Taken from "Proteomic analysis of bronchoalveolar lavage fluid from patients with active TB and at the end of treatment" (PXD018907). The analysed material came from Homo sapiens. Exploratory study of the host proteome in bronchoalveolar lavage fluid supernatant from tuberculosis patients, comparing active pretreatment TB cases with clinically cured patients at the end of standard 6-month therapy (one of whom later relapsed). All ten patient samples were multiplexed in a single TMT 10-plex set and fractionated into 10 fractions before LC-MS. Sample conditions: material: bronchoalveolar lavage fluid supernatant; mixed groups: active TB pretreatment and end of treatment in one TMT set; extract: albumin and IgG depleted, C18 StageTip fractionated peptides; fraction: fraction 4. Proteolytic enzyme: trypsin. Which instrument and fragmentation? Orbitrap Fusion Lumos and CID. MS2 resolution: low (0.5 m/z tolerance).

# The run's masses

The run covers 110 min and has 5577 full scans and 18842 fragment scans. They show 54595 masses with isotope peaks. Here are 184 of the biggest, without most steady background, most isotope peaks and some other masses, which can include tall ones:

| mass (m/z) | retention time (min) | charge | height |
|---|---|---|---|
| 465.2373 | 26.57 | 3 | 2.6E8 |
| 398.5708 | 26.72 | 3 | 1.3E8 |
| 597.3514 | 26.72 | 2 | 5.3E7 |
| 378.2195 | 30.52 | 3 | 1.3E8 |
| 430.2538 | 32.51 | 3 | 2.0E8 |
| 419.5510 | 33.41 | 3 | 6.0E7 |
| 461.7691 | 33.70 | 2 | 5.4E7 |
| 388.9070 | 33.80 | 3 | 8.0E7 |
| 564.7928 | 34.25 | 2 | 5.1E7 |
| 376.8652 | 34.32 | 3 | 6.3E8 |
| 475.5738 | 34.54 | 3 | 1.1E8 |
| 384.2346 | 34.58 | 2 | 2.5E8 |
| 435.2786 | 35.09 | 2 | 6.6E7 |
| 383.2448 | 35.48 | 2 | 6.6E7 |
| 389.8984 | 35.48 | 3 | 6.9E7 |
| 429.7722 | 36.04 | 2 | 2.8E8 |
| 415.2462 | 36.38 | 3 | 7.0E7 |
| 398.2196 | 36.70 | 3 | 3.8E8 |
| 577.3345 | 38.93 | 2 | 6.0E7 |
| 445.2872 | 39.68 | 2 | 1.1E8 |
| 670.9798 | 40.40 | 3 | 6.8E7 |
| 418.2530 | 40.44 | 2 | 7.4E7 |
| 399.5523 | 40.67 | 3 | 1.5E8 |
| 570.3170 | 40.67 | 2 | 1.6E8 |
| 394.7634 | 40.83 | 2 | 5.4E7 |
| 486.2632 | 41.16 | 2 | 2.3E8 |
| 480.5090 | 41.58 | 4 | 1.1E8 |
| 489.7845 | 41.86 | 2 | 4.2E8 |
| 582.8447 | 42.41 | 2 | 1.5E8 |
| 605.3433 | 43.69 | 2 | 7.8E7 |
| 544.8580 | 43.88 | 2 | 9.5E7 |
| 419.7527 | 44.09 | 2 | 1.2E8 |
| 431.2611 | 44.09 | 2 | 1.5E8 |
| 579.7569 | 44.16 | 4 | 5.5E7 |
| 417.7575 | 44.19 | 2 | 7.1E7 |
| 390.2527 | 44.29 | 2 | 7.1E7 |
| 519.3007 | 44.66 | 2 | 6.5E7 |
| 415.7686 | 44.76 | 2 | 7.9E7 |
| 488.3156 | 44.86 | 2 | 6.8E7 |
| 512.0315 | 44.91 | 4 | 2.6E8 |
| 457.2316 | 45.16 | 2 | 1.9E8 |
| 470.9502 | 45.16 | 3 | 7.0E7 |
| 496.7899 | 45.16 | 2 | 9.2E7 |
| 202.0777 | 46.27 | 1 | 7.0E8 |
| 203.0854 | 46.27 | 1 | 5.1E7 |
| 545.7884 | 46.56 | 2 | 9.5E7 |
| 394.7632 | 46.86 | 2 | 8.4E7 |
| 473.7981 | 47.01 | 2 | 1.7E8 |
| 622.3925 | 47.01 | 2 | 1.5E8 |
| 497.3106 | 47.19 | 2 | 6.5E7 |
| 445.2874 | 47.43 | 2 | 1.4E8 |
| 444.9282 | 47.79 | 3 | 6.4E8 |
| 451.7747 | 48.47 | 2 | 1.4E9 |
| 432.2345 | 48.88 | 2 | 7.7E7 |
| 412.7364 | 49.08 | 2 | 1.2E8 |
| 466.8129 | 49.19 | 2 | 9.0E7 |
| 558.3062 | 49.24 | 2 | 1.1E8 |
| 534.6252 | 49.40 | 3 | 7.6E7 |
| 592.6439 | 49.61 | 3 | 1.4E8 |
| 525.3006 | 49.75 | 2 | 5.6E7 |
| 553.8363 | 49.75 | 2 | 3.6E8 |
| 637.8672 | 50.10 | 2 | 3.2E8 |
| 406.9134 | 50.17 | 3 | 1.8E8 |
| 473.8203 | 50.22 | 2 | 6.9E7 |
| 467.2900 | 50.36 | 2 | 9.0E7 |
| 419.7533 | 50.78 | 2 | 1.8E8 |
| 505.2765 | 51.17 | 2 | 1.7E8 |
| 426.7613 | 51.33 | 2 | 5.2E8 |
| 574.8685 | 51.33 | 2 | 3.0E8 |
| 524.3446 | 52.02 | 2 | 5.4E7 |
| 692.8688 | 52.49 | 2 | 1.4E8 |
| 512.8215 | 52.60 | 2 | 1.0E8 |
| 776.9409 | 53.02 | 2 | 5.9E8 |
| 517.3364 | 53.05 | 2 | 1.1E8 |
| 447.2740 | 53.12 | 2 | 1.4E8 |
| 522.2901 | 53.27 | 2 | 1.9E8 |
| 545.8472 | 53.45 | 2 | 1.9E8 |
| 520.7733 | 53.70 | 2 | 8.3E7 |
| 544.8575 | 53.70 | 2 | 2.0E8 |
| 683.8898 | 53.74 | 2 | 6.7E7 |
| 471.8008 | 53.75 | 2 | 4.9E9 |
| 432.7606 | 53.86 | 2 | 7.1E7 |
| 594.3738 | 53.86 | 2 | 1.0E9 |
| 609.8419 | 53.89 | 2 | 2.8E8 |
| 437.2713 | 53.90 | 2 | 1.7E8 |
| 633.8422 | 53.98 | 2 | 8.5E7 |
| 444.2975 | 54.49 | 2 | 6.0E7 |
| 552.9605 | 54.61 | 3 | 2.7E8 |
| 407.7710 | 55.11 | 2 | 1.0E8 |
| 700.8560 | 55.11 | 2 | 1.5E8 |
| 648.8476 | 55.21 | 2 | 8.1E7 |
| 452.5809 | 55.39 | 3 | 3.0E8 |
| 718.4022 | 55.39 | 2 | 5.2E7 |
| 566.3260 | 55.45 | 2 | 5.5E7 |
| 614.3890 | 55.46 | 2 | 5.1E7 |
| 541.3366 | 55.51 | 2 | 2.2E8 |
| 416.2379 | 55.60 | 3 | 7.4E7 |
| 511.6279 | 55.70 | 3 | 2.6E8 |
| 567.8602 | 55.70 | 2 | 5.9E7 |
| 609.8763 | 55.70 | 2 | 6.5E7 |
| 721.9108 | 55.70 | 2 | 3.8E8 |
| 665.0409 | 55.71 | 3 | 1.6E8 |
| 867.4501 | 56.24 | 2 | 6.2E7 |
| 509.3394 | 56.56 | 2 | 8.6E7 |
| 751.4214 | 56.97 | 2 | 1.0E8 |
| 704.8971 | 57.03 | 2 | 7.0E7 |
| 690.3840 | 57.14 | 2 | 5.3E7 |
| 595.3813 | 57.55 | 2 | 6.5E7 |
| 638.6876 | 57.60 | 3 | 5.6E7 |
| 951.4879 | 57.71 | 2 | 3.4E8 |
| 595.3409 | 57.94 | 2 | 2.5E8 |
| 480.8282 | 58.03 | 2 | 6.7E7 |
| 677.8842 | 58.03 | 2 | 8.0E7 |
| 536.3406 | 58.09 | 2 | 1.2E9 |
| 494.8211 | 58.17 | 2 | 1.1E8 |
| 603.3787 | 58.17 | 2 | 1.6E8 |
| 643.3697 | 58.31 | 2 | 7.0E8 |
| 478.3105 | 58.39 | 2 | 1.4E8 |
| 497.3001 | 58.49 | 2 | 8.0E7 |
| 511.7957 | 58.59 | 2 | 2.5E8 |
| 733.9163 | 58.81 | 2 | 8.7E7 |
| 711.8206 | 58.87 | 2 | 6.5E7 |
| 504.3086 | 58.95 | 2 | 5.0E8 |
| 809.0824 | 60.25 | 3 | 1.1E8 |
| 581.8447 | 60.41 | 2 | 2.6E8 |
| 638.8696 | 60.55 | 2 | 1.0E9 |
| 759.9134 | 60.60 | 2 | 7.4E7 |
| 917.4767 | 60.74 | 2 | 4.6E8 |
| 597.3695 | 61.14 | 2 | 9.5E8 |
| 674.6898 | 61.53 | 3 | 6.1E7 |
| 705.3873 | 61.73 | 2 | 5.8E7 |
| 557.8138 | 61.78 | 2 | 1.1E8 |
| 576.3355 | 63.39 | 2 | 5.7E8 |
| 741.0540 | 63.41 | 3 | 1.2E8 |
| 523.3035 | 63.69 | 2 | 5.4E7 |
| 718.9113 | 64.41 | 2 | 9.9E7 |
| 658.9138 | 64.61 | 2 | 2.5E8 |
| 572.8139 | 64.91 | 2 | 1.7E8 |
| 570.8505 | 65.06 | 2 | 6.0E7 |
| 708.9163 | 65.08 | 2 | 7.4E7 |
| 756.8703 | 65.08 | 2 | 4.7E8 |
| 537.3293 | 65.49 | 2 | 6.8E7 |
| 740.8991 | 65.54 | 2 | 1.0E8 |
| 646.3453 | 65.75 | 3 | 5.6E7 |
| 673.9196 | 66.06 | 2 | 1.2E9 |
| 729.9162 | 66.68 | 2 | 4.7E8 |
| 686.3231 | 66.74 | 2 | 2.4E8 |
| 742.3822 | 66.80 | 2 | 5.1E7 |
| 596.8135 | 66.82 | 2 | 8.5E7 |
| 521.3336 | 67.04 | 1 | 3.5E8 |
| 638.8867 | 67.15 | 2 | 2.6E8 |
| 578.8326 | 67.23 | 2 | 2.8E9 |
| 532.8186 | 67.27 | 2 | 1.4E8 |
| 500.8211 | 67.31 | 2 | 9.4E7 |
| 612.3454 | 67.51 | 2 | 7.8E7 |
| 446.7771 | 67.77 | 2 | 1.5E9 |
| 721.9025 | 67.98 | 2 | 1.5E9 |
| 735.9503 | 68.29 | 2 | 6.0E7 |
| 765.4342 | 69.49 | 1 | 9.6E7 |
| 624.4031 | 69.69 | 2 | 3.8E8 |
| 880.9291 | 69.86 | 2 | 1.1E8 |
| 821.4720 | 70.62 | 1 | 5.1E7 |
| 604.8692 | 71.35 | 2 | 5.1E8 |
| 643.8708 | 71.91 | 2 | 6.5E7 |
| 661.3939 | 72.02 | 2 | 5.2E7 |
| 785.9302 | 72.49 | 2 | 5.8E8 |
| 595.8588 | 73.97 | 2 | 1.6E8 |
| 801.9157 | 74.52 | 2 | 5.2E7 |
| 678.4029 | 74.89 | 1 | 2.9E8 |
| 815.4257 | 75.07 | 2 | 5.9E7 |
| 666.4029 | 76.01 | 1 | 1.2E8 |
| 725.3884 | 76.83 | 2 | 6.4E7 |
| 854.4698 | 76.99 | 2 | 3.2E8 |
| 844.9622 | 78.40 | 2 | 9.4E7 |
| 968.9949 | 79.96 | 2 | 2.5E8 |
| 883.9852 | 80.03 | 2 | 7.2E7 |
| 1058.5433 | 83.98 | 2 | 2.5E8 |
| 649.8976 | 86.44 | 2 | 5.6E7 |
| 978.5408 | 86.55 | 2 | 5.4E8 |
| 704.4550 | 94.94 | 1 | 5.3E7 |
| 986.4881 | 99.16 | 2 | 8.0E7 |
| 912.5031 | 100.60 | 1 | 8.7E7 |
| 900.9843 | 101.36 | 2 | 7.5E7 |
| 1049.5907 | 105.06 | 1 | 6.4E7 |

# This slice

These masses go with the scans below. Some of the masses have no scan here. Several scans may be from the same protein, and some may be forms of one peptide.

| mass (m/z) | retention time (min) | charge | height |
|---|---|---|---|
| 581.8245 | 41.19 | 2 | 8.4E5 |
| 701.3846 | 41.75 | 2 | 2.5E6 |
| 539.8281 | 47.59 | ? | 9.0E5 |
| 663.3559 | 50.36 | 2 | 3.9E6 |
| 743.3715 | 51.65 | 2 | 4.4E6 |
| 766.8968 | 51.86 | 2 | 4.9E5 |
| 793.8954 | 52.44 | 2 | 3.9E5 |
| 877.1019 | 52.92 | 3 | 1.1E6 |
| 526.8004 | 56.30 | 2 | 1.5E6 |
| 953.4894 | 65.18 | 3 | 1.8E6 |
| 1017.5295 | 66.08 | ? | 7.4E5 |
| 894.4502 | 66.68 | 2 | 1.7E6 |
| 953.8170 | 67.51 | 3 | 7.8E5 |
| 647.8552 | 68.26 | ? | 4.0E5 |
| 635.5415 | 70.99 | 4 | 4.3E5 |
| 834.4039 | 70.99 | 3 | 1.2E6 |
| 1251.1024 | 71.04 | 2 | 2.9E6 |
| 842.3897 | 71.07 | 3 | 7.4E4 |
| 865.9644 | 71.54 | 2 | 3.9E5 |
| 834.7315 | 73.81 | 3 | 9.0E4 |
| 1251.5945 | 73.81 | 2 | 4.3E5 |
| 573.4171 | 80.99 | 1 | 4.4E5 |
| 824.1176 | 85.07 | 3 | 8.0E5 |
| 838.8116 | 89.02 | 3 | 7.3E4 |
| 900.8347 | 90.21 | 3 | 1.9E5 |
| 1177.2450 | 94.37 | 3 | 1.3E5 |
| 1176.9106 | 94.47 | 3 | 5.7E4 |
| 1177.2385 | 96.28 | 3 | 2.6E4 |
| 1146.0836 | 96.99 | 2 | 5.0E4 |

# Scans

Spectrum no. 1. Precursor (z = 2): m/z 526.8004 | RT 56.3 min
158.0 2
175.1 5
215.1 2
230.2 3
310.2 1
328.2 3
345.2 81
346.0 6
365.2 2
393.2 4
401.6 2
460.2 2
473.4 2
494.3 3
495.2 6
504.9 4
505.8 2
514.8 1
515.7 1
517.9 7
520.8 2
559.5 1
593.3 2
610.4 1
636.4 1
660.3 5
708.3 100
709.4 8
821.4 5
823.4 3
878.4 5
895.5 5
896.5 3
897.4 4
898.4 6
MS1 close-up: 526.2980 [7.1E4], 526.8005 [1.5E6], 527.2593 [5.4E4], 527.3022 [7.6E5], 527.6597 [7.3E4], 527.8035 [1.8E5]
Peak assignments: y1 at 175.1 | y3-NH3 at 328.2 | y3 at 345.2 | a1 at 365.2 | b1 at 393.2 | b2 at 494.3 | p-H2O(2+) at 517.9 | b3 at 593.3 | y6 at 660.3 | b4 at 708.3 | b4 M+1 at 709.4 | b5 at 821.4 | b6 at 878.4
Proposed sequence: (tmt)-YTVDLGR (99%)

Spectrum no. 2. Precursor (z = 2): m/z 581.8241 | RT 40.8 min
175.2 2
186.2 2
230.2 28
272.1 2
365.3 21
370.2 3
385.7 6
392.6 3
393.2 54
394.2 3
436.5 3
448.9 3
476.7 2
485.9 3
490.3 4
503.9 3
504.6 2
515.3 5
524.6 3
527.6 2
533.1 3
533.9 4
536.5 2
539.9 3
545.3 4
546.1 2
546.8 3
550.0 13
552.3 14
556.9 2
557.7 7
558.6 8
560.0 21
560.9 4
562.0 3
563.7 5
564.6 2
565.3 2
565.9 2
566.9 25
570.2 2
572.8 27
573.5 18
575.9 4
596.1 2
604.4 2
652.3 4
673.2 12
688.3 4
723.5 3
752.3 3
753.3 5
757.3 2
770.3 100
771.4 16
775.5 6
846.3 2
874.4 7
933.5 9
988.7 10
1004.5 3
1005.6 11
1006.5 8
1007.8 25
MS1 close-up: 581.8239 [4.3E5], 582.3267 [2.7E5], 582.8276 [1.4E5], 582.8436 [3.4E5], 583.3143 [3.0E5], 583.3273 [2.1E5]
Peak assignments: y1 at 175.2 | y2-NH3 at 272.1 | a1 at 365.3 | y3-H2O at 370.2 | y7(2+) at 385.7 | b1 at 393.2 | b1 M+1 at 394.2 | b2 at 490.3 | p-H2O(2+) at 572.8 | y6 at 673.2 | b4 at 688.3 | y7-H2O at 752.3 | b5-H2O at 757.3 | y7 at 770.3 | y7 M+1 at 771.4 | b5 at 775.5 | b6 at 874.4 | b7 at 988.7
Proposed sequence: (tmt)-YPPTSVNR (99%)

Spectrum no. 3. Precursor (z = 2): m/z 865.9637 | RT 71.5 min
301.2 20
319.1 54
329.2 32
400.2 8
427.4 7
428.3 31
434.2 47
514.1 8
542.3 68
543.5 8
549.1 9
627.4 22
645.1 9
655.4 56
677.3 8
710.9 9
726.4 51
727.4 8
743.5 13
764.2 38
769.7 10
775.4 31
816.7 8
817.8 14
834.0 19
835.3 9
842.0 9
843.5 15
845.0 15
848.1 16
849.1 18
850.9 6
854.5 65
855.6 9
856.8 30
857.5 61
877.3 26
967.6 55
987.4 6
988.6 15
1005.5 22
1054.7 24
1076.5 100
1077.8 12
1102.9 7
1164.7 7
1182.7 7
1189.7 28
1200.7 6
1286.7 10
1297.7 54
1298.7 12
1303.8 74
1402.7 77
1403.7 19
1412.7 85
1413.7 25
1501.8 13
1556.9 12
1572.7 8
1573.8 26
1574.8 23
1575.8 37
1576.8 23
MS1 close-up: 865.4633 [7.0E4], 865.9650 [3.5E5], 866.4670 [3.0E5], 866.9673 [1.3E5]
Peak assignments: a1 or y3-H2O at 301.2 | y3 at 319.1 | b1 at 329.2 | a2 at 400.2 | b2 at 428.3 | y4 at 434.2 | b3 at 542.3 | b3 M+1 at 543.5 | y5 at 549.1 | a4 at 627.4 | b4 at 655.4 | y6 at 677.3 | b5 at 726.4 | b5 M+1 at 727.4 | y7 at 764.2 | b6 at 854.5 | b6 M+1 at 855.6 | p-H2O(2+) at 856.8 | y8 at 877.3 | b7 at 967.6 | y9-H2O at 987.4 | y9 at 1005.5 | b8 at 1054.7 | y10 at 1076.5 | b9-H2O at 1164.7 | b9 at 1182.7 | y11 at 1189.7 | b10 at 1297.7 | b10 M+1 at 1298.7 | y12 at 1303.8 | y13 at 1402.7 | y13 M+1 at 1403.7 | b11 at 1412.7 | b11 M+1 at 1413.7 | b13 at 1556.9
Proposed sequence: (tmt)-VVNIAQLSQDDSGR (99%)

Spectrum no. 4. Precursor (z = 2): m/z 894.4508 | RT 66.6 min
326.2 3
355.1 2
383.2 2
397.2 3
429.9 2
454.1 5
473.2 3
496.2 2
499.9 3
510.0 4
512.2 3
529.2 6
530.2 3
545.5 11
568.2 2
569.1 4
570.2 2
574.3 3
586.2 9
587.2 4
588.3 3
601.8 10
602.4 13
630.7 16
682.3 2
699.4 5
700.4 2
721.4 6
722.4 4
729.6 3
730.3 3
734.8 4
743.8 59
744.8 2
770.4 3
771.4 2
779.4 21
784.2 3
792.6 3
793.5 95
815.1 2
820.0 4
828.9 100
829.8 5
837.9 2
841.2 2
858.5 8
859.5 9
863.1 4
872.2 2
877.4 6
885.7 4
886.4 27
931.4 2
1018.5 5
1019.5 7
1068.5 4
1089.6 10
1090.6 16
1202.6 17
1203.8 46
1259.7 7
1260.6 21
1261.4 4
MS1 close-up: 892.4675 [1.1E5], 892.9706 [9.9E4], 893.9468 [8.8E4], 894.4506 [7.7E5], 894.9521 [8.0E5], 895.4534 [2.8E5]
Peak assignments: b3 at 473.2 | y5-NH3 at 512.2 | y5 at 529.2 | y5 M+1 at 530.2 | b8(2+) at 545.5 | y6-H2O at 568.2 | b4 at 574.3 | y6 at 586.2 | y6 M+1 at 587.2 | b9(2+) at 601.8 | y7-NH3 at 682.3 | y7 at 699.4 | y7 M+1 at 700.4 | b5 at 721.4 | b12(2+) at 743.8 | y8 at 770.4 | y8 M+1 at 771.4 | b14(2+) at 828.9 | b6 at 858.5 | p-NH3(2+) at 886.4 | b7 at 1018.5 | b8 at 1089.6 | b9 at 1202.6 | b10 at 1259.7
Proposed sequence: (tmt)-GSVTFHC(cam)ALGPEVAN (99%)

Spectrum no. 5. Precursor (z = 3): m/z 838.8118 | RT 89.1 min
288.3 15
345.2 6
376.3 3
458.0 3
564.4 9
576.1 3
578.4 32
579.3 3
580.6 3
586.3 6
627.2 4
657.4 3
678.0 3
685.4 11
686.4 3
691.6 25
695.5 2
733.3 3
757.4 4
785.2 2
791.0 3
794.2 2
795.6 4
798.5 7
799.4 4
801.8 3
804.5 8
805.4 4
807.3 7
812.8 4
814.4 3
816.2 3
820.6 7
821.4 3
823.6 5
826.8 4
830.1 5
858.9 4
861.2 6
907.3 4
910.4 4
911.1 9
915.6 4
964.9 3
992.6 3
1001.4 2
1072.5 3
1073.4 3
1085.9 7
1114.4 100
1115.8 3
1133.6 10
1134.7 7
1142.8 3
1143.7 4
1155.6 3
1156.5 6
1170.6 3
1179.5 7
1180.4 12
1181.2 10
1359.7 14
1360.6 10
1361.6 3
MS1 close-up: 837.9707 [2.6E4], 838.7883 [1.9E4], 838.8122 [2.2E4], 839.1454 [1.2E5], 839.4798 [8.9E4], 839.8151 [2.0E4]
Peak assignments: y2 at 288.3 | b1 at 345.2 | b6(2+) at 578.4 | b3 at 586.3 | a4 at 657.4 | b4 at 685.4 | b4 M+1 at 686.4 | b8(2+) at 691.6 | y5 at 695.5 | b5 at 798.5 | b5 M+1 at 799.4 | b10(2+) at 804.5 | b11(2+) at 861.2 | y13(2+) at 915.6 | b15(2+) at 1114.4 | y9 at 1133.6 | y9 M+1 at 1134.7 | b16(2+) at 1170.6 | y11 at 1359.7 | y11 M+1 at 1360.6
Proposed sequence: (tmt)-DLQVLK(tmt)PEPELVYEDLR (99%)

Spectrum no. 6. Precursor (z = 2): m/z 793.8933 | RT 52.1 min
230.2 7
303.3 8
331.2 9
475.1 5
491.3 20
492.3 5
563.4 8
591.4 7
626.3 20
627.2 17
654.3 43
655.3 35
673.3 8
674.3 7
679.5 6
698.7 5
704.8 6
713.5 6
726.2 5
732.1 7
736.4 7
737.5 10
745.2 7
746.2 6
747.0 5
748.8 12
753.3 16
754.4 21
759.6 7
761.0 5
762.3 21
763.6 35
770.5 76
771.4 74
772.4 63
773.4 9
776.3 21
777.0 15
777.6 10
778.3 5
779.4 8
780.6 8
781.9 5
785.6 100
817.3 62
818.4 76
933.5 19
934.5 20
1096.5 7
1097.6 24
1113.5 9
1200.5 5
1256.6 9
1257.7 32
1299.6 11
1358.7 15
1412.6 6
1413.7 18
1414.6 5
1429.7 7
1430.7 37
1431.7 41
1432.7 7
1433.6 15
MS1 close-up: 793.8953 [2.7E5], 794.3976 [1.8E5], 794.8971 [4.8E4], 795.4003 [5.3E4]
Relative to scan 2, the neutral mass is about 424.14 Da heavier. Shared peaks include scan 2's y6 and y7. Shifted by that mass: that scan's b1 to 817.3 (b4 here), b7 to 1412.6 (b10 here).
Peak assignments: a1 at 303.3 | b1 at 331.2 | y4 at 475.1 | b2 at 491.3 | b2 M+1 at 492.3 | a3 at 626.3 | b3 at 654.3 | y6 at 673.3 | y7-NH3 at 753.3 | y7 at 770.5 | b4 at 817.3 | y8 at 933.5 | y9 at 1096.5 | y10 at 1256.6 | b10 at 1412.6
Proposed sequence: (tmt)-TC(cam)YYPPTSVNR (99%)

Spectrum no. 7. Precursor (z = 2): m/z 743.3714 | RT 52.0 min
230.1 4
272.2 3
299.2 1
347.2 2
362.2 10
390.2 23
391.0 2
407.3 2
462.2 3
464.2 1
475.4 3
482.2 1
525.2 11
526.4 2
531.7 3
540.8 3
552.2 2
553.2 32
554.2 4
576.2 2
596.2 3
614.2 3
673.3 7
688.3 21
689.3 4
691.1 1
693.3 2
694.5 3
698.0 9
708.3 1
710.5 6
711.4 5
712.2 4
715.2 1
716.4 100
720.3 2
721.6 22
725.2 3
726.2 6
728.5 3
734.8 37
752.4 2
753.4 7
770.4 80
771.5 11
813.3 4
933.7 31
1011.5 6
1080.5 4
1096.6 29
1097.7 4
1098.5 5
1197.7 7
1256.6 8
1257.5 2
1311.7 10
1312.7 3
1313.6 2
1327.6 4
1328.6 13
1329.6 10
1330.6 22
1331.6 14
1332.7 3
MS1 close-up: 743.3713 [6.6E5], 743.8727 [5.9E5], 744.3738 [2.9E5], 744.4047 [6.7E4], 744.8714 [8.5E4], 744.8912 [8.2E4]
Relative to scan 6, this peptide measures about 101.04 Da lighter. The peaks in common include that scan's y4, y6, y7, y8 and y9. Moved by the same mass: scan 6's b2 to 390.2 (b1 here), b3 to 553.2 (b2 here), b4 to 716.4 (b3 here), b10 to 1311.7 (b9 here).
Peak assignments: y2-NH3 at 272.2 | a1 at 362.2 | b1 at 390.2 | b1 M+1 at 391.0 | y4 at 475.4 | a2 at 525.2 | b2 at 553.2 | b2 M+1 at 554.2 | y6 at 673.3 | a3 at 688.3 | b3 at 716.4 | p-H2O(2+) at 734.8 | y7-H2O at 752.4 | y7-NH3 at 753.4 | y7 at 770.4 | y7 M+1 at 771.5 | b4 at 813.3 | y8 at 933.7 | b6 at 1011.5 | b7-H2O at 1080.5 | y9 at 1096.6 | y9 M+1 at 1097.7 | b7 at 1098.5 | b8 at 1197.7 | b9 at 1311.7 | b9 M+1 at 1312.7
Proposed sequence: (tmt)-C(cam)YYPPTSVNR (99%)

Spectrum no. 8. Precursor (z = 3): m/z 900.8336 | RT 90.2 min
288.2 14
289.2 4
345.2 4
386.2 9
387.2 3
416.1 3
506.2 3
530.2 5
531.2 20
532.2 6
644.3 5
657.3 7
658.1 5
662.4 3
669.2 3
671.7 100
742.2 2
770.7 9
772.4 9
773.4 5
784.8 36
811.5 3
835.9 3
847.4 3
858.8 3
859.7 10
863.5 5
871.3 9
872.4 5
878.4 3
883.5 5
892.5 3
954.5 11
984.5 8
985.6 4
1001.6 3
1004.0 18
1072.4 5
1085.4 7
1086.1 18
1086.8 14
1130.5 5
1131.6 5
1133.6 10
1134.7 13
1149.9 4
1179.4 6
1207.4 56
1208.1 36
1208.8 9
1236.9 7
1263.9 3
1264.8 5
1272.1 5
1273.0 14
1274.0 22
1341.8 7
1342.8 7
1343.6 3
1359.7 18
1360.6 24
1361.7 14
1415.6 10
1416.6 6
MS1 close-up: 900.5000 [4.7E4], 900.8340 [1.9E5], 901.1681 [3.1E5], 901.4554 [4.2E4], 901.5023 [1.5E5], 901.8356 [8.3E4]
Against scan 5, the neutral mass is about 186.07 Da heavier. The peaks in common include that scan's y2, y9 and y11. Moved by the same mass, divided by the ion's charge: scan 5's b1 to 531.2 (b3 here), b3 to 772.4 (b5 here), b4 to 871.3 (b6 here), b5 to 984.5 (b7 here), b6(2+) to 671.7 (b8(2+) here).
Peak assignments: y2 at 288.2 | b1 at 345.2 | y3-NH3 at 386.2 | y3-NH3 M+1 at 387.2 | b2 at 416.1 | b3 at 531.2 | b4 at 644.3 | b8(2+) at 671.7 | b5 at 772.4 | b5 M+1 at 773.4 | b10(2+) at 784.8 | b6 at 871.3 | b6 M+1 at 872.4 | b13(2+) at 954.5 | b7 at 984.5 | b7 M+1 at 985.6 | b14(2+) at 1004.0 | y16(2+) at 1086.1 | y9 at 1133.6 | b16(2+) at 1149.9 | b17(2+) at 1207.4 | b18(2+) at 1263.9 | b8 at 1341.8 | b8 M+1 at 1342.8 | y11 at 1359.7
Proposed sequence: (tmt)-N(deam)ADLQVLK(tmt)PEPELVYEDLR (95%)

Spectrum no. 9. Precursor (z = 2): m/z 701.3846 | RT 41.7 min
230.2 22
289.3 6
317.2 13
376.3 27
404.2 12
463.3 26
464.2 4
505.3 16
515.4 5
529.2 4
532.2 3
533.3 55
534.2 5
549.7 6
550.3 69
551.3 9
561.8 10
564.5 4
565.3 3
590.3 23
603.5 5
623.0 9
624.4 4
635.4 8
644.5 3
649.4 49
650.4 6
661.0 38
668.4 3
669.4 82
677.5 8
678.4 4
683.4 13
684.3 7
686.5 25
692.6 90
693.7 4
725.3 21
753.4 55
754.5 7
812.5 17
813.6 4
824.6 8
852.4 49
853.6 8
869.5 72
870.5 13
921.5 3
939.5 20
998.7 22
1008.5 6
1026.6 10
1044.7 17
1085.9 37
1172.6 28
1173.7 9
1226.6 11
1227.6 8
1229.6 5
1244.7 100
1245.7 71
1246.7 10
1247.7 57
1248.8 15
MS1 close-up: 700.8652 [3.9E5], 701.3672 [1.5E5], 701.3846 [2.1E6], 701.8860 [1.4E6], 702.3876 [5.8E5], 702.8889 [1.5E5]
Peak assignments: a1 at 289.3 | b1 at 317.2 | y1 at 376.3 | b2 at 404.2 | y2 at 463.3 | y2 M+1 at 464.2 | a3 at 505.3 | b3 at 533.3 | b3 M+1 at 534.2 | y3 at 550.3 | y3 M+1 at 551.3 | b4 at 590.3 | y4 at 649.4 | y4 M+1 at 650.4 | p-H2O(2+) at 692.6 | a5 at 725.3 | b5 at 753.4 | b5 M+1 at 754.5 | y5 at 812.5 | y5 M+1 at 813.6 | b6 at 852.4 | b6 M+1 at 853.6 | y6 at 869.5 | y6 M+1 at 870.5 | b7-H2O at 921.5 | b7 at 939.5 | b8-H2O at 1008.5 | b8 at 1026.6
Proposed sequence: (tmt)-SSEGYVSSK(tmt) (99%)

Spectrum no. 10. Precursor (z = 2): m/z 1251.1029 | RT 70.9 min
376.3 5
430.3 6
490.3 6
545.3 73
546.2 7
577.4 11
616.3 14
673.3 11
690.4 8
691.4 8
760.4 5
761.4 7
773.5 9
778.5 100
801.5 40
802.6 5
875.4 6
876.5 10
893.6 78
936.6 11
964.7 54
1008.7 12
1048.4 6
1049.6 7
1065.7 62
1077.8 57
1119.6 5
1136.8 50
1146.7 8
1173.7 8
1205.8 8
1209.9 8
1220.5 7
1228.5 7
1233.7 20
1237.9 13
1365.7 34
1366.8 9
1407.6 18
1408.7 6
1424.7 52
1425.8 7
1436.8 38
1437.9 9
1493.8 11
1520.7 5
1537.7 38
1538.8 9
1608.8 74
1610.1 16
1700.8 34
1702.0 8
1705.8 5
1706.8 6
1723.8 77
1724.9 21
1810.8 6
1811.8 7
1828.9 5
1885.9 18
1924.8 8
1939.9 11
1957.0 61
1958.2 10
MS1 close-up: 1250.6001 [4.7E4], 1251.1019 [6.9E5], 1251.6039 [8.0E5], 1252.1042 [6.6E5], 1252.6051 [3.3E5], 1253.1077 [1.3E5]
Peak assignments: y1 at 376.3 | b2 at 430.3 | y2 at 490.3 | b3 at 545.3 | b3 M+1 at 546.2 | y3 at 577.4 | b4 at 616.3 | b5 at 673.3 | y5-NH3 at 761.4 | a6 at 773.5 | y5 at 778.5 | b6 at 801.5 | b6 M+1 at 802.6 | y6-H2O at 875.4 | y6-NH3 at 876.5 | y6 at 893.6 | a7 at 936.6 | b7 at 964.7 | y7 at 1008.7 | y8-NH3 at 1048.4 | a8 at 1049.6 | y8 at 1065.7 | b8 at 1077.8 | y9-NH3 at 1119.6 | y9 at 1136.8 | b9-NH3 at 1220.5 | b9 at 1237.9 | b10 at 1365.7 | b10 M+1 at 1366.8 | y11-NH3 at 1407.6 | y11 at 1424.7 | y11 M+1 at 1425.8 | b11 at 1436.8 | b11 M+1 at 1437.9 | b12 at 1493.8 | y12-NH3 at 1520.7 | y12 at 1537.7 | y12 M+1 at 1538.8 | b13 at 1608.8 | y13 at 1700.8 | y13 M+1 at 1702.0 | b14-H2O at 1705.8 | b14-NH3 at 1706.8 | b14 at 1723.8 | b14 M+1 at 1724.9 | y14 at 1828.9 | y15 at 1885.9 | b16 at 1924.8 | y16-NH3 at 1939.9 | y16 at 1957.0 | y16 M+1 at 1958.2
Proposed sequence: (tmt)-LSDAGQYLC(cam)QAGDDSNSNK(tmt) (99%)

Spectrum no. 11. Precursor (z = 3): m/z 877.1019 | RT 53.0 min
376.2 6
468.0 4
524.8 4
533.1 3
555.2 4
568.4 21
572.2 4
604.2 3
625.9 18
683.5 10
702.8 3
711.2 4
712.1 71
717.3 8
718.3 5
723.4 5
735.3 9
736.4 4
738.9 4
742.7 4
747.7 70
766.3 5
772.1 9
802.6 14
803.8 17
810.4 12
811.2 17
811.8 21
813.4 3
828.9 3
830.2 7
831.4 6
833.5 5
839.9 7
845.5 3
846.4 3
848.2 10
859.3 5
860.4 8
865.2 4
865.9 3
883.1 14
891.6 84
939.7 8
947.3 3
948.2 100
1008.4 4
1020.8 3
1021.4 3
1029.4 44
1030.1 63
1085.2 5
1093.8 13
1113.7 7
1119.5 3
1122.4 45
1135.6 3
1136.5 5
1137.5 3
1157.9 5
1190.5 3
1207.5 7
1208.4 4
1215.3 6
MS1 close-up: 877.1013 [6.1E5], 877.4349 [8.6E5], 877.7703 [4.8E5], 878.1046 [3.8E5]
Peak assignments: y1 at 376.2 | y6(2+) at 568.4 | b6 at 572.2 | y7(2+) at 625.9 | y8(2+) at 683.5 | y9(2+) at 712.1 | b7-H2O at 717.3 | b7 at 735.3 | b7 M+1 at 736.4 | y10(2+) or b14(2+) at 747.7 | y17(3+) at 772.1 | y11-H2O(2+) at 802.6 | y18(3+) at 810.4 | y11(2+) at 811.8 | b8 or b16(2+) at 848.2 | b17-H2O(2+) or y12-NH3(2+) at 883.1 | y12(2+) at 891.6 | y13(2+) at 948.2 | b9 at 1008.4 | y14(2+) at 1029.4 | y15(2+) at 1093.8 | y16(2+) at 1122.4 | y6 at 1135.6 | b10 at 1136.5 | b10 M+1 at 1137.5 | b11 at 1207.5 | b11 M+1 at 1208.4 | y18(2+) at 1215.3
Proposed sequence: LSDAGQYLC(cam)QAGDDSNSNK(tmt)K(tmt) (99%)

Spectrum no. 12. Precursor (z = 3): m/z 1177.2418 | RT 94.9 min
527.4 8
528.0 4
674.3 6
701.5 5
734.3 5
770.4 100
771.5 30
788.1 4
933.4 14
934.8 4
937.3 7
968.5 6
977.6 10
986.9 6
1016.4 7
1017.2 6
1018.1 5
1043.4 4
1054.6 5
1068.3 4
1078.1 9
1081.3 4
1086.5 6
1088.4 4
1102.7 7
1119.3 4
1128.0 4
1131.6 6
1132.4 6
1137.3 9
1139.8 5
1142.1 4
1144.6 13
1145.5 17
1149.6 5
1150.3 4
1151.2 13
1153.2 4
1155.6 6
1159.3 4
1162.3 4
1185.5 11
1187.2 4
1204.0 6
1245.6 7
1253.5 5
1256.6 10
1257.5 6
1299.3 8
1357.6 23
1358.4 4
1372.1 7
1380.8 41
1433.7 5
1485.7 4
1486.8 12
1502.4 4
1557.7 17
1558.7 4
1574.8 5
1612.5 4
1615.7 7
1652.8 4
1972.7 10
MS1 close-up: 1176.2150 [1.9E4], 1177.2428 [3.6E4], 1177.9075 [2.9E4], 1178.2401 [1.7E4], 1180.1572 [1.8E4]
Against scan 6, this peptide measures about 1942.93 Da heavier. The peaks in common include that scan's y7, y8 and y10.
Peak assignments: b3 at 527.4 | b4 at 674.3 | y7 at 770.4 | y7 M+1 at 771.5 | y8 at 933.4 | b16(2+) at 937.3 | b17(2+) at 986.9 | b19-H2O(2+) at 1078.1 | b8 at 1086.5 | b20(2+) at 1137.3 | b9 at 1185.5 | y10 at 1256.6 | y10 M+1 at 1257.5 | b22(2+) at 1299.3 | y11 at 1357.6 | y11 M+1 at 1358.4 | b23(2+) at 1380.8 | b12 at 1486.8 | y27(2+) at 1502.4 | y13 at 1557.7 | b13 at 1615.7 | b17 at 1972.7
Proposed sequence: (tmt)-SPIFGPEEVN(deam)SVEGNSVSITC(cam)YYPPTSVNR (70%); else (tmt)-SPIFGPEEVNSVEGN(deam)SVSITC(cam)YYPPTSVNR (10%); else something unlisted (20%)
Too few site-determining ions to place the modification firmly.

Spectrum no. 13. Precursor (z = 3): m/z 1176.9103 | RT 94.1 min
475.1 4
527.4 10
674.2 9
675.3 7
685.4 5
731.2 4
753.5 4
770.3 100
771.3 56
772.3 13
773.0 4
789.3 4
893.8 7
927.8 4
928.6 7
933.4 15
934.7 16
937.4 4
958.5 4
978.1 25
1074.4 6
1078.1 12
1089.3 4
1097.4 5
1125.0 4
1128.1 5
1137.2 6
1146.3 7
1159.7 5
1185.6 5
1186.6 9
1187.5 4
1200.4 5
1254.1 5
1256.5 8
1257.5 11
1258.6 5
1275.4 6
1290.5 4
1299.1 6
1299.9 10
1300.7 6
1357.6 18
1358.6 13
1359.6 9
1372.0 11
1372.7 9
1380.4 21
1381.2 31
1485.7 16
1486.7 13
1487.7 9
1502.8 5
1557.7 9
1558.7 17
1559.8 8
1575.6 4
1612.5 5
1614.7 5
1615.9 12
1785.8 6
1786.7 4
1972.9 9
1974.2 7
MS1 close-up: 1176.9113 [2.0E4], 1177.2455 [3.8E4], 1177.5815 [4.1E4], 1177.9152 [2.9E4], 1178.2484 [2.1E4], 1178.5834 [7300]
Compared with scan 6, this peptide measures about 1941.94 Da heavier. Shared peaks include scan 6's y4, y7, y8 and y10.
Peak assignments: y4 at 475.1 | b3 at 527.4 | b4 at 674.2 | y7 at 770.3 | y7 M+1 at 771.3 | y8 at 933.4 | b20-H2O(2+) at 1128.1 | b20(2+) at 1137.2 | b9 at 1185.6 | y10 at 1256.5 | b22(2+) at 1299.1 | y11 at 1357.6 | y11 M+1 at 1358.6 | b23(2+) at 1380.4 | b12 at 1485.7 | b12 M+1 at 1486.7 | y13 at 1557.7 | y28(2+) at 1558.7 | b13 at 1614.7 | b15 at 1785.8 | b15 M+1 at 1786.7
Proposed sequence: (tmt)-SPIFGPEEVNSVEGNSVSITC(cam)YYPPTSVNR (99%)

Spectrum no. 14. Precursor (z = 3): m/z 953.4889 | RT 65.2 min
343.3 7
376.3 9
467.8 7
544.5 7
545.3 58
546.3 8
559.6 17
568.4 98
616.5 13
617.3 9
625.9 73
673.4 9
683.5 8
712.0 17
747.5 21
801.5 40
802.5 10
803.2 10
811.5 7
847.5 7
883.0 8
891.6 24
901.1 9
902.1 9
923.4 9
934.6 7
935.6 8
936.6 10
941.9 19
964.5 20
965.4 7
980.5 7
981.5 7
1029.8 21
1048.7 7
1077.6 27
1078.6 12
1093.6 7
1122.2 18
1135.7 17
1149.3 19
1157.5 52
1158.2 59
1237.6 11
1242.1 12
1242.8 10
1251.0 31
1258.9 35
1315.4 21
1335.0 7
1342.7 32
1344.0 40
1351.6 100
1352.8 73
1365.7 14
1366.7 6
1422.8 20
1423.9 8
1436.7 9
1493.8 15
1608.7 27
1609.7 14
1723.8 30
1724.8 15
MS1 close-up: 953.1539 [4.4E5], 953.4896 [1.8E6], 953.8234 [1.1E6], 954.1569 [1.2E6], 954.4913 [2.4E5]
Against scan 11, the neutral mass is about 229.16 Da heavier. Shared peaks include that scan's y6(2+), y7(2+), y9(2+), y11(2+), y12(2+), y14(2+), y15(2+) and y16(2+). Shifted by that mass: scan 11's b6 to 801.5, b7 to 964.5, b9 to 1237.6, b11 to 1436.7.
Peak assignments: b1 at 343.3 | y1 at 376.3 | y4(2+) at 467.8 | b3 at 545.3 | b3 M+1 at 546.3 | y6(2+) at 568.4 | b4 at 616.5 | y7(2+) at 625.9 | b5 at 673.4 | b10(2+) or y8(2+) at 683.5 | y9(2+) at 712.0 | y10(2+) or b12(2+) at 747.5 | b6 at 801.5 | b6 M+1 at 802.5 | y11(2+) at 811.5 | y3 at 847.5 | y12(2+) at 891.6 | y4 at 934.6 | b7 at 964.5 | b7 M+1 at 965.4 | y14(2+) at 1029.8 | y5 at 1048.7 | b8 at 1077.6 | b8 M+1 at 1078.6 | y15(2+) at 1093.6 | y16(2+) at 1122.2 | y6 at 1135.7 | y17(2+) at 1157.5 | b9 at 1237.6 | b19(2+) at 1242.1 | y19(2+) at 1258.9 | y8 or b10 at 1365.7 | y9 at 1422.8 | y9 M+1 at 1423.9 | b11 at 1436.7 | y10 or b12 at 1493.8 | b13 at 1608.7 | b13 M+1 at 1609.7 | b14 at 1723.8 | b14 M+1 at 1724.8
Proposed sequence: (tmt)-LSDAGQYLC(cam)QAGDDSNSNK(tmt)K(tmt) (99%)

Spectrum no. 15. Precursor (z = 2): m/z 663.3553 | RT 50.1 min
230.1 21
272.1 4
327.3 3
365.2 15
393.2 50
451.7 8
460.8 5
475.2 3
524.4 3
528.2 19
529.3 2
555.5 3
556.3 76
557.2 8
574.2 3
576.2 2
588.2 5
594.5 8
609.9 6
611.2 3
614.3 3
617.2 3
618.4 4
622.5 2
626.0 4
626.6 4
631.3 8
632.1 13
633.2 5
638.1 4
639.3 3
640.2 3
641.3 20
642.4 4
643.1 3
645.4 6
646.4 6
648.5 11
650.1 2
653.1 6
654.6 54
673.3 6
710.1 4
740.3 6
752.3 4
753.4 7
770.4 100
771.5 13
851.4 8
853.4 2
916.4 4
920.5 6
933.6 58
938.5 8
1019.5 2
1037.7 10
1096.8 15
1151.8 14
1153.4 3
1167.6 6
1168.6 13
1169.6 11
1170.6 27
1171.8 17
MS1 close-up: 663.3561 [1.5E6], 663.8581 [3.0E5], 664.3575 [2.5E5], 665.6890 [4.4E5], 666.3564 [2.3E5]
Relative to scan 7, this peptide measures about 160.03 Da lighter. Shared peaks include scan 7's y4, y6, y7 and y8. Shifted by that mass: scan 7's b2 to 393.2 (b1 here), b3 to 556.3 (b2 here), b6 to 851.4 (b5 here), b7 to 938.5 (b6 here), b8 to 1037.7 (b7 here).
Peak assignments: a1 at 365.2 | b1 at 393.2 | y4 at 475.2 | a2 at 528.2 | b2 at 556.3 | b2 M+1 at 557.2 | y5 at 576.2 | p-H2O(2+) at 654.6 | y6 at 673.3 | y7-NH3 at 753.4 | y7 at 770.4 | y7 M+1 at 771.5 | b5 at 851.4 | y8-NH3 at 916.4 | b6-H2O at 920.5 | y8 at 933.6 | b6 at 938.5 | b7-H2O at 1019.5 | b7 at 1037.7 | b8 at 1151.8
Proposed sequence: (tmt)-YYPPTSVNR (99%)

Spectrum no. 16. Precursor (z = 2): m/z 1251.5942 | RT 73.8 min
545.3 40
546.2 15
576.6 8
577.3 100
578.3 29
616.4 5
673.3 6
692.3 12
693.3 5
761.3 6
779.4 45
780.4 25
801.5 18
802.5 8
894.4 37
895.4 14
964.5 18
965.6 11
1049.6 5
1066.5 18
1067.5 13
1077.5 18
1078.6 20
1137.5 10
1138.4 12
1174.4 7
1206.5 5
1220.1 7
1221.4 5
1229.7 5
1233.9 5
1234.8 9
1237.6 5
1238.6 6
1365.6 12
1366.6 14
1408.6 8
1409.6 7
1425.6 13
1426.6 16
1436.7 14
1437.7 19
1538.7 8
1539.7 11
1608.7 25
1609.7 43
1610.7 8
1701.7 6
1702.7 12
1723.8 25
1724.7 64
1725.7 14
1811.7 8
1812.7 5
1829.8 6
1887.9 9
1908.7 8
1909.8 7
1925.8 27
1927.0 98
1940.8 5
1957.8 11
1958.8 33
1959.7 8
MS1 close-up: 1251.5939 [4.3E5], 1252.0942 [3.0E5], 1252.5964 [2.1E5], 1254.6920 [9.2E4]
Relative to scan 10, the neutral mass is about 0.98 Da heavier. The peaks in common include scan 10's b7, b8, b9, b10, b11, b13, b14 and y3.
Peak assignments: b3 at 545.3 | b3 M+1 at 546.2 | y3 at 577.3 | y3 M+1 at 578.3 | b4 at 616.4 | b5 at 673.3 | y4 at 692.3 | y4 M+1 at 693.3 | y5 at 779.4 | y5 M+1 at 780.4 | b6 at 801.5 | b6 M+1 at 802.5 | y6 at 894.4 | y6 M+1 at 895.4 | b7 at 964.5 | b7 M+1 at 965.6 | a8 at 1049.6 | y8 at 1066.5 | y8 M+1 at 1067.5 | b8 at 1077.5 | y9 at 1137.5 | b9 at 1237.6 | b10 at 1365.6 | y11-NH3 at 1408.6 | y11-NH3 M+1 at 1409.6 | y11 at 1425.6 | b11 at 1436.7 | y12 at 1538.7 | b13 at 1608.7 | y13 at 1701.7 | b14 at 1723.8 | y14-H2O at 1811.7 | y14-H2O M+1 at 1812.7 | y14 at 1829.8 | b16 at 1925.8 | y16-NH3 at 1940.8 | y16 at 1957.8
Proposed sequence: (tmt)-LSDAGQYLC(cam)QAGDDSN(deam)SNK(tmt) (98%)

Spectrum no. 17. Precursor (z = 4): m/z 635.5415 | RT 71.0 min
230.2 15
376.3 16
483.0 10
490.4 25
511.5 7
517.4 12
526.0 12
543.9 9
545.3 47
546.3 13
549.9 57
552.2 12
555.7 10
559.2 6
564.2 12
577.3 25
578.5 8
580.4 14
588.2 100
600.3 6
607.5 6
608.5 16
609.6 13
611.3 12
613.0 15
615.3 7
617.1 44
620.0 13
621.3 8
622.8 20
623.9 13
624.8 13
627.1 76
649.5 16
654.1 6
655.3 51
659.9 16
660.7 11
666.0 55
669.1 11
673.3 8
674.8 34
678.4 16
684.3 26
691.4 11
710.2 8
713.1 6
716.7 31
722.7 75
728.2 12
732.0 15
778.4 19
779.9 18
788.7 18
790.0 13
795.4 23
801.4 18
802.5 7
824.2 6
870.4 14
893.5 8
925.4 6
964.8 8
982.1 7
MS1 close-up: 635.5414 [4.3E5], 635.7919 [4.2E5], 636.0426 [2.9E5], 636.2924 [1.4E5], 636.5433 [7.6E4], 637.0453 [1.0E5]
Relative to scan 10, this peptide measures about 37.95 Da heavier. Shared peaks include scan 10's b3, b6, y1, y2, y3, y5 and y6.
Peak assignments: y1 at 376.3 | y2 at 490.4 | a3 at 517.4 | b3 at 545.3 | b3 M+1 at 546.3 | y8(2+) at 552.2 | y3 at 577.3 | y3 M+1 at 578.5 | y9(2+) at 588.2 | b5 or y4-H2O at 673.3 | y4 at 691.4 | y11(2+) at 732.0 | y5 at 778.4 | b6 at 801.4 | b6 M+1 at 802.5 | y13(2+) at 870.4 | y6 at 893.5 | b16(2+) at 982.1
Proposed sequence: (tmt)-LSDAGQYLC(cam)QAGDDSNSNK(tmt) and a calcium ion in place of two protons (+37.947 Da), position not fixed by the fragments (90%)

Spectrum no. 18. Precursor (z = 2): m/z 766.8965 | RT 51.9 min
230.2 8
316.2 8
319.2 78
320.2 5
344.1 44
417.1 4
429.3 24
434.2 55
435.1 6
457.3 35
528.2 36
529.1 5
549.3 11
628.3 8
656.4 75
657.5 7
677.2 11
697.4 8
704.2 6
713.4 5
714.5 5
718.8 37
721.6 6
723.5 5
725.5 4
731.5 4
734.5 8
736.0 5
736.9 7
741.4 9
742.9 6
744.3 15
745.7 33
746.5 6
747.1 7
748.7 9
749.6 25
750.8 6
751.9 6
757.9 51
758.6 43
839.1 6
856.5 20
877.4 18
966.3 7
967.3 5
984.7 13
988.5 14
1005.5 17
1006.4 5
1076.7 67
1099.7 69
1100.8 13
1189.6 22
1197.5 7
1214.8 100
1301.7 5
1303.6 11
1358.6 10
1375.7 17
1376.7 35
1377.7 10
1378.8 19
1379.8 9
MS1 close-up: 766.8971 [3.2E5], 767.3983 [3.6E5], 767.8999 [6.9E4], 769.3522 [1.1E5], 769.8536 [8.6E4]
Against scan 3, this peptide measures about 198.13 Da lighter. The peaks in common include scan 3's y3, y4, y5, y6, y8, y9, y10 and y11. Shifted by that mass: that scan's b3 to 344.1 (b1 here), b4 to 457.3 (b2 here), b5 to 528.2 (b3 here), b6 to 656.4 (b4 here), b8 to 856.5 (b6 here).
Peak assignments: a1 at 316.2 | y3 at 319.2 | b1 at 344.1 | y4-NH3 at 417.1 | a2 at 429.3 | y4 at 434.2 | y4 M+1 at 435.1 | b2 at 457.3 | b3 at 528.2 | b3 M+1 at 529.1 | y5 at 549.3 | b4 at 656.4 | b4 M+1 at 657.5 | y6 at 677.2 | a5 at 741.4 | p-H2O(2+) at 757.9 | b6 at 856.5 | y8 at 877.4 | b7 at 984.7 | y9-NH3 at 988.5 | y9 at 1005.5 | y9 M+1 at 1006.4 | y10 at 1076.7 | b8 at 1099.7 | b8 M+1 at 1100.8 | y11 at 1189.6 | b9-NH3 at 1197.5 | b9 at 1214.8 | b10 at 1301.7 | b11 at 1358.6
Proposed sequence: (tmt)-NIAQLSQDDSGR (99%)

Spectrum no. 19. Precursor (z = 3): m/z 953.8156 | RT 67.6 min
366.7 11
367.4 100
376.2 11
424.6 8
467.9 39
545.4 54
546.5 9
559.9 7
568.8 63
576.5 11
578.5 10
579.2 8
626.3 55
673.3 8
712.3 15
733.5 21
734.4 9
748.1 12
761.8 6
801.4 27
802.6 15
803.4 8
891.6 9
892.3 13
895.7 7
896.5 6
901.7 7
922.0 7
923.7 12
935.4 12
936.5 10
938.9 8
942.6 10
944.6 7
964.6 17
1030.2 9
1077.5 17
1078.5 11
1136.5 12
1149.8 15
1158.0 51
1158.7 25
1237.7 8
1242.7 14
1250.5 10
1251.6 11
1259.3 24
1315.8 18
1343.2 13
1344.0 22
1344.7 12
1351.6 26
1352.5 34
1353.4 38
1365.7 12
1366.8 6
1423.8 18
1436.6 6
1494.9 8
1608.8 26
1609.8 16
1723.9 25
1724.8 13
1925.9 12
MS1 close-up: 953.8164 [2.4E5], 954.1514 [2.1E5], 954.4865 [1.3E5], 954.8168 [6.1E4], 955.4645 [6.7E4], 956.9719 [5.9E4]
Relative to scan 14, the neutral mass is about 0.98 Da heavier. The peaks in common include scan 14's b13, b14, y1, y6(2+), y7(2+), y9(2+), y14(2+) and y19(2+).
Peak assignments: y2(2+) at 367.4 | y1 at 376.2 | b3 at 545.4 | b3 M+1 at 546.5 | y6-H2O(2+) at 559.9 | y6(2+) at 568.8 | y7(2+) at 626.3 | b5 at 673.3 | y9(2+) at 712.3 | y2 at 733.5 | y2 M+1 at 734.4 | y10(2+) at 748.1 | b6 at 801.4 | b6 M+1 at 802.6 | y12(2+) at 892.3 | y4 at 935.4 | b7 at 964.6 | y14(2+) at 1030.2 | b8 at 1077.5 | b8 M+1 at 1078.5 | y6 at 1136.5 | y17(2+) at 1158.0 | b9 at 1237.7 | b19(2+) at 1242.7 | y7 at 1251.6 | y19(2+) at 1259.3 | b10 at 1365.7 | y9 at 1423.8 | b11 at 1436.6 | y10 at 1494.9 | b13 at 1608.8 | b13 M+1 at 1609.8 | b14 at 1723.9 | b14 M+1 at 1724.8
Proposed sequence: (tmt)-LSDAGQYLC(cam)QAGDDSNSN(deam)K(tmt)K(tmt) (90%); else (tmt)-LSDAGQYLC(cam)QAGDDSN(deam)SNK(tmt)K(tmt) (5%)
Too few site-determining ions to place the modification firmly.

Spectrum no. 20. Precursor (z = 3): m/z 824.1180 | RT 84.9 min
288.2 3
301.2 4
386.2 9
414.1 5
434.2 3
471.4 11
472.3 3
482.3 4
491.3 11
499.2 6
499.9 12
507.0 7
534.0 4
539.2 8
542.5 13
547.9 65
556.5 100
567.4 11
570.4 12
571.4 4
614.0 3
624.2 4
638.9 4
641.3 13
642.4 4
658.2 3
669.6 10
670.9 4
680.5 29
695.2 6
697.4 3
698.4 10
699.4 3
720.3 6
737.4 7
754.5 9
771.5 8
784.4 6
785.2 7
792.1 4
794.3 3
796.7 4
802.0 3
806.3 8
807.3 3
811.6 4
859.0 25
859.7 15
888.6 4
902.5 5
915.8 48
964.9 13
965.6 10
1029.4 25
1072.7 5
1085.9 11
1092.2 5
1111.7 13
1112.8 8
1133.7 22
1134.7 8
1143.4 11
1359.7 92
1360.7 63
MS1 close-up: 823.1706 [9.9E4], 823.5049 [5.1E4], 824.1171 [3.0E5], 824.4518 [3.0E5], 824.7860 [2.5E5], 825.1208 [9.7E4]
Against scan 5, the neutral mass is about 44.08 Da lighter. Recurring here: that scan's y2, y9, y11 and y13(2+). Moved by the same mass, divided by the ion's charge: scan 5's b1 to 301.2 (b3 here), b4 to 641.3 (b6 here), b5 to 754.5 (b7 here), b6(2+) to 556.5 (b8(2+) here), b8(2+) to 669.6 (b10(2+) here).
Peak assignments: y2 at 288.2 | b3 at 301.2 | y3-NH3 or a4 at 386.2 | b8(2+) at 556.5 | y9(2+) at 567.4 | b6 at 641.3 | b6 M+1 at 642.4 | b10(2+) at 669.6 | y11(2+) at 680.5 | b7-NH3 at 737.4 | b7 at 754.5 | y6 at 794.3 | y12(2+) at 859.0 | b14(2+) at 888.6 | y13(2+) at 915.8 | y14(2+) at 964.9 | y15(2+) at 1029.4 | y16(2+) at 1085.9 | b17(2+) at 1092.2 | b8 at 1111.7 | b8 M+1 at 1112.8 | y9 at 1133.7 | y9 M+1 at 1134.7 | y17(2+) at 1143.4 | y11 at 1359.7 | y11 M+1 at 1360.7
Proposed sequence: NADLQVLK(tmt)PEPELVYEDLR (99%)

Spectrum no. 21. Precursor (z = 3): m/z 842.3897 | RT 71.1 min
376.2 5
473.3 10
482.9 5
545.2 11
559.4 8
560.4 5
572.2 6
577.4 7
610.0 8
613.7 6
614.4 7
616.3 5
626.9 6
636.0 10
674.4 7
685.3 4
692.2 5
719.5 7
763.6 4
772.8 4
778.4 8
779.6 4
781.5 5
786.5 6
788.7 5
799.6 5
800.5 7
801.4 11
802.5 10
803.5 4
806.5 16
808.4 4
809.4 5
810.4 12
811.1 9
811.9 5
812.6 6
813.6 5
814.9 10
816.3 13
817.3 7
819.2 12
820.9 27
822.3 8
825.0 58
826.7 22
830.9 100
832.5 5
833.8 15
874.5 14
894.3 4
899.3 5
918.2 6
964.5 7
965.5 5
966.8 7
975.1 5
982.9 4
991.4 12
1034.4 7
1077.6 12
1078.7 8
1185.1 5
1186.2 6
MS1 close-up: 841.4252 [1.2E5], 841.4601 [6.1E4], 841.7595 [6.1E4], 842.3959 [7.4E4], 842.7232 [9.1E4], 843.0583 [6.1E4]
Peak assignments: y1 at 376.2 | y2-NH3 at 473.3 | b3 at 545.2 | y3-H2O at 559.4 | y3 at 577.4 | b4 at 616.3 | y10-H2O(2+) at 636.0 | y5 at 778.4 | y5 M+1 at 779.6 | y12(2+) at 781.5 | b6 at 801.4 | b14(2+) at 874.5 | y6-H2O at 899.3 | b7 at 964.5 | b7 M+1 at 965.5 | y16(2+) at 991.4 | b8 at 1077.6 | b8 M+1 at 1078.7
Proposed sequence: (tmt)-LSDAGQYLC(cam)QAGDDSNSNK(tmt) with an aluminium ion in place of three protons (+23.958 Da) (unlocalised) (40%); else something unlisted (60%)

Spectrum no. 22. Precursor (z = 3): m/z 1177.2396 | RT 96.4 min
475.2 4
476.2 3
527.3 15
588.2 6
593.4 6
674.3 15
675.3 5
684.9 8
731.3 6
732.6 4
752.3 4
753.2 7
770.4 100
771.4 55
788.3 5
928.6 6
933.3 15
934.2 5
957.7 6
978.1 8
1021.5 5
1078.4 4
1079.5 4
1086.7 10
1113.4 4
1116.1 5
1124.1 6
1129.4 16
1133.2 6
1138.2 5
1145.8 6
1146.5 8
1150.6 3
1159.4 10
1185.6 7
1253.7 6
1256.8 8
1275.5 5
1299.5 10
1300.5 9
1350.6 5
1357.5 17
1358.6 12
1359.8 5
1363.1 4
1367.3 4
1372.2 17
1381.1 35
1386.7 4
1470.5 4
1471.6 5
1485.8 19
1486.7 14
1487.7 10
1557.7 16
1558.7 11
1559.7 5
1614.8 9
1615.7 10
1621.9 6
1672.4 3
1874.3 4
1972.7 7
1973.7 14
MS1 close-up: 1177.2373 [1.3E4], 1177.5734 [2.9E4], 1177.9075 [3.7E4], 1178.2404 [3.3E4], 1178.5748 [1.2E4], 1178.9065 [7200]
Compared with scan 13, the neutral mass is about 0.99 Da heavier. Shared peaks include scan 13's b12, b13, y4, y7, y8, y10, y11 and y13.
Peak assignments: y4 at 475.2 | b3 at 527.3 | b4 at 674.3 | b4 M+1 at 675.3 | b5 at 731.3 | y7-H2O at 752.3 | y7 at 770.4 | y7 M+1 at 771.4 | b16-H2O(2+) at 928.6 | y8 at 933.3 | y8 M+1 at 934.2 | b17-H2O(2+) at 978.1 | b18-H2O(2+) at 1021.5 | y9-NH3 at 1079.5 | b8 at 1086.7 | y20(2+) at 1116.1 | b9 at 1185.6 | y10 at 1256.8 | b10 or b22(2+) at 1299.5 | y11 at 1357.5 | y11 M+1 at 1358.6 | b23(2+) at 1381.1 | b11 at 1386.7 | y12 at 1470.5 | y12 M+1 at 1471.6 | b12 at 1485.8 | b12 M+1 at 1486.7 | y13 at 1557.7 | b13 at 1614.8 | b13 M+1 at 1615.7
Proposed sequence: (tmt)-SPIFGPEEVNSVEGN(deam)SVSITC(cam)YYPPTSVNR (70%); else (tmt)-SPIFGPEEVN(deam)SVEGNSVSITC(cam)YYPPTSVNR (15%)
Too few site-determining ions to place the modification firmly.

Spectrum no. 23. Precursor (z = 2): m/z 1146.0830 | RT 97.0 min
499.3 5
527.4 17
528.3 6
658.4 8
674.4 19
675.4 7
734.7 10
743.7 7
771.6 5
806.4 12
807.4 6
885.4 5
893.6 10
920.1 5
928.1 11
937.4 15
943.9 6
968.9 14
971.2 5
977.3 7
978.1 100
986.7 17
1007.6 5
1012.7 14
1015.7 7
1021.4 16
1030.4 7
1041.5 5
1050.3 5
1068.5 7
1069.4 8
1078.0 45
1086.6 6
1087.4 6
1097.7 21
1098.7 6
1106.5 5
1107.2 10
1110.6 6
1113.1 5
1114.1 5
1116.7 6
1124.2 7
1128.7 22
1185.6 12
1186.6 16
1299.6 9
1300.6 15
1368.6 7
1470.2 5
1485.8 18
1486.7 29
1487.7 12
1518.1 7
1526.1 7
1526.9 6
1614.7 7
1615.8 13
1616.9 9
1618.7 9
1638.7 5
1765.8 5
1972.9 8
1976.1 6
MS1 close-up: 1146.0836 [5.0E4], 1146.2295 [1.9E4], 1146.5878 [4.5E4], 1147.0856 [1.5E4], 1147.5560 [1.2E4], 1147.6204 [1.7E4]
Relative to scan 13, the neutral mass is about 1237.56 Da lighter. Shared peaks include scan 13's b3, b4, b9, b12 and b13.
Peak assignments: a3 at 499.3 | b3 at 527.4 | b3 M+1 at 528.3 | b4 at 674.4 | b4 M+1 at 675.4 | y8 at 806.4 | y8 M+1 at 807.4 | b8-H2O at 1068.5 | b8 at 1086.6 | y11 at 1106.5 | b9 at 1185.6 | b10 at 1299.6 | b11-H2O at 1368.6 | b12 at 1485.8 | b13 at 1614.7
Proposed sequence: (tmt)-SPIFGPEEVNSVEGNSVSIT (90%)

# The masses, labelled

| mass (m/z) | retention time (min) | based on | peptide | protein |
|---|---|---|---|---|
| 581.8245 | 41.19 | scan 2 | (tmt)-YPPTSVNR | PIGR |
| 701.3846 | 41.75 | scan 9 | (tmt)-SSEGYVSSK(tmt) | PIGR |
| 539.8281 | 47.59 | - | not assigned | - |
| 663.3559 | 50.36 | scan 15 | (tmt)-YYPPTSVNR | PIGR |
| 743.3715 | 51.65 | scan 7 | (tmt)-C(cam)YYPPTSVNR | PIGR |
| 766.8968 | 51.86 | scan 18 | (tmt)-NIAQLSQDDSGR | PIGR |
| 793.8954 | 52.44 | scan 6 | (tmt)-TC(cam)YYPPTSVNR | PIGR |
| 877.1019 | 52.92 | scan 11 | LSDAGQYLC(cam)QAGDDSNSNK(tmt)K(tmt) | PIGR |
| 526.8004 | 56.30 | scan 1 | (tmt)-YTVDLGR | PIGR |
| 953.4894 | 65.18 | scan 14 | (tmt)-LSDAGQYLC(cam)QAGDDSNSNK(tmt)K(tmt) | PIGR |
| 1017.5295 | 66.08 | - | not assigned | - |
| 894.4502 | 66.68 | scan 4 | (tmt)-GSVTFHC(cam)ALGPEVAN | PIGR |
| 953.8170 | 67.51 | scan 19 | (tmt)-LSDAGQYLC(cam)QAGDDSNSN(deam)K(tmt)K(tmt) (site uncertain) | PIGR |
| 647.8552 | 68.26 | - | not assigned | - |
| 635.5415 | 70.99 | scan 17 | (tmt)-LSDAGQYLC(cam)QAGDDSNSNK(tmt) plus a calcium ion in place of two protons (+37.947 Da), site not determined | PIGR |
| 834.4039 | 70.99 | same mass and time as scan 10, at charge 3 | (tmt)-LSDAGQYLC(cam)QAGDDSNSNK(tmt) | PIGR |
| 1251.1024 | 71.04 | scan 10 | (tmt)-LSDAGQYLC(cam)QAGDDSNSNK(tmt) | PIGR |
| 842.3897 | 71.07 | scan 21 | (tmt)-LSDAGQYLC(cam)QAGDDSNSNK(tmt), carrying an aluminium ion in place of three protons (+23.958 Da) at an undetermined site (only a guess) | PIGR, if the peptide is right |
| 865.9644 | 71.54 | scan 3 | (tmt)-VVNIAQLSQDDSGR | PIGR |
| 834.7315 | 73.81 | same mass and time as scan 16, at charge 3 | (tmt)-LSDAGQYLC(cam)QAGDDSN(deam)SNK(tmt) | PIGR |
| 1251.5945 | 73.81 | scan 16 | (tmt)-LSDAGQYLC(cam)QAGDDSN(deam)SNK(tmt) | PIGR |
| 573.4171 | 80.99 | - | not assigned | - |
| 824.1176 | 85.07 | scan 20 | NADLQVLK(tmt)PEPELVYEDLR | PIGR |
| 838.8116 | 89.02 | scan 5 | (tmt)-DLQVLK(tmt)PEPELVYEDLR | PIGR |
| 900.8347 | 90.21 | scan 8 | (tmt)-N(deam)ADLQVLK(tmt)PEPELVYEDLR | PIGR |
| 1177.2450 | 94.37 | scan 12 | (tmt)-SPIFGPEEVN(deam)SVEGNSVSITC(cam)YYPPTSVNR (site uncertain) | PIGR |
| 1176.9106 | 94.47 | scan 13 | (tmt)-SPIFGPEEVNSVEGNSVSITC(cam)YYPPTSVNR | PIGR |
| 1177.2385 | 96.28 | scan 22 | (tmt)-SPIFGPEEVNSVEGN(deam)SVSITC(cam)YYPPTSVNR (site uncertain) | PIGR |
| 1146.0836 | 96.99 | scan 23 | (tmt)-SPIFGPEEVNSVEGNSVSIT | PIGR |

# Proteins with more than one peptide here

- Scans 1, 2, 3, 4, 5, 6, 7, 8, 9, 10, 11, 12, 13, 14, 15, 16, 17, 18, 19, 20, 22 and 23: 15 peptides of Polymeric immunoglobulin receptor (PIGR, P01833). These scans cover residues 20-49, 69-77, 94-107, 140-146 and 212-265 of its 764 residues. Scan 21 may belong here too.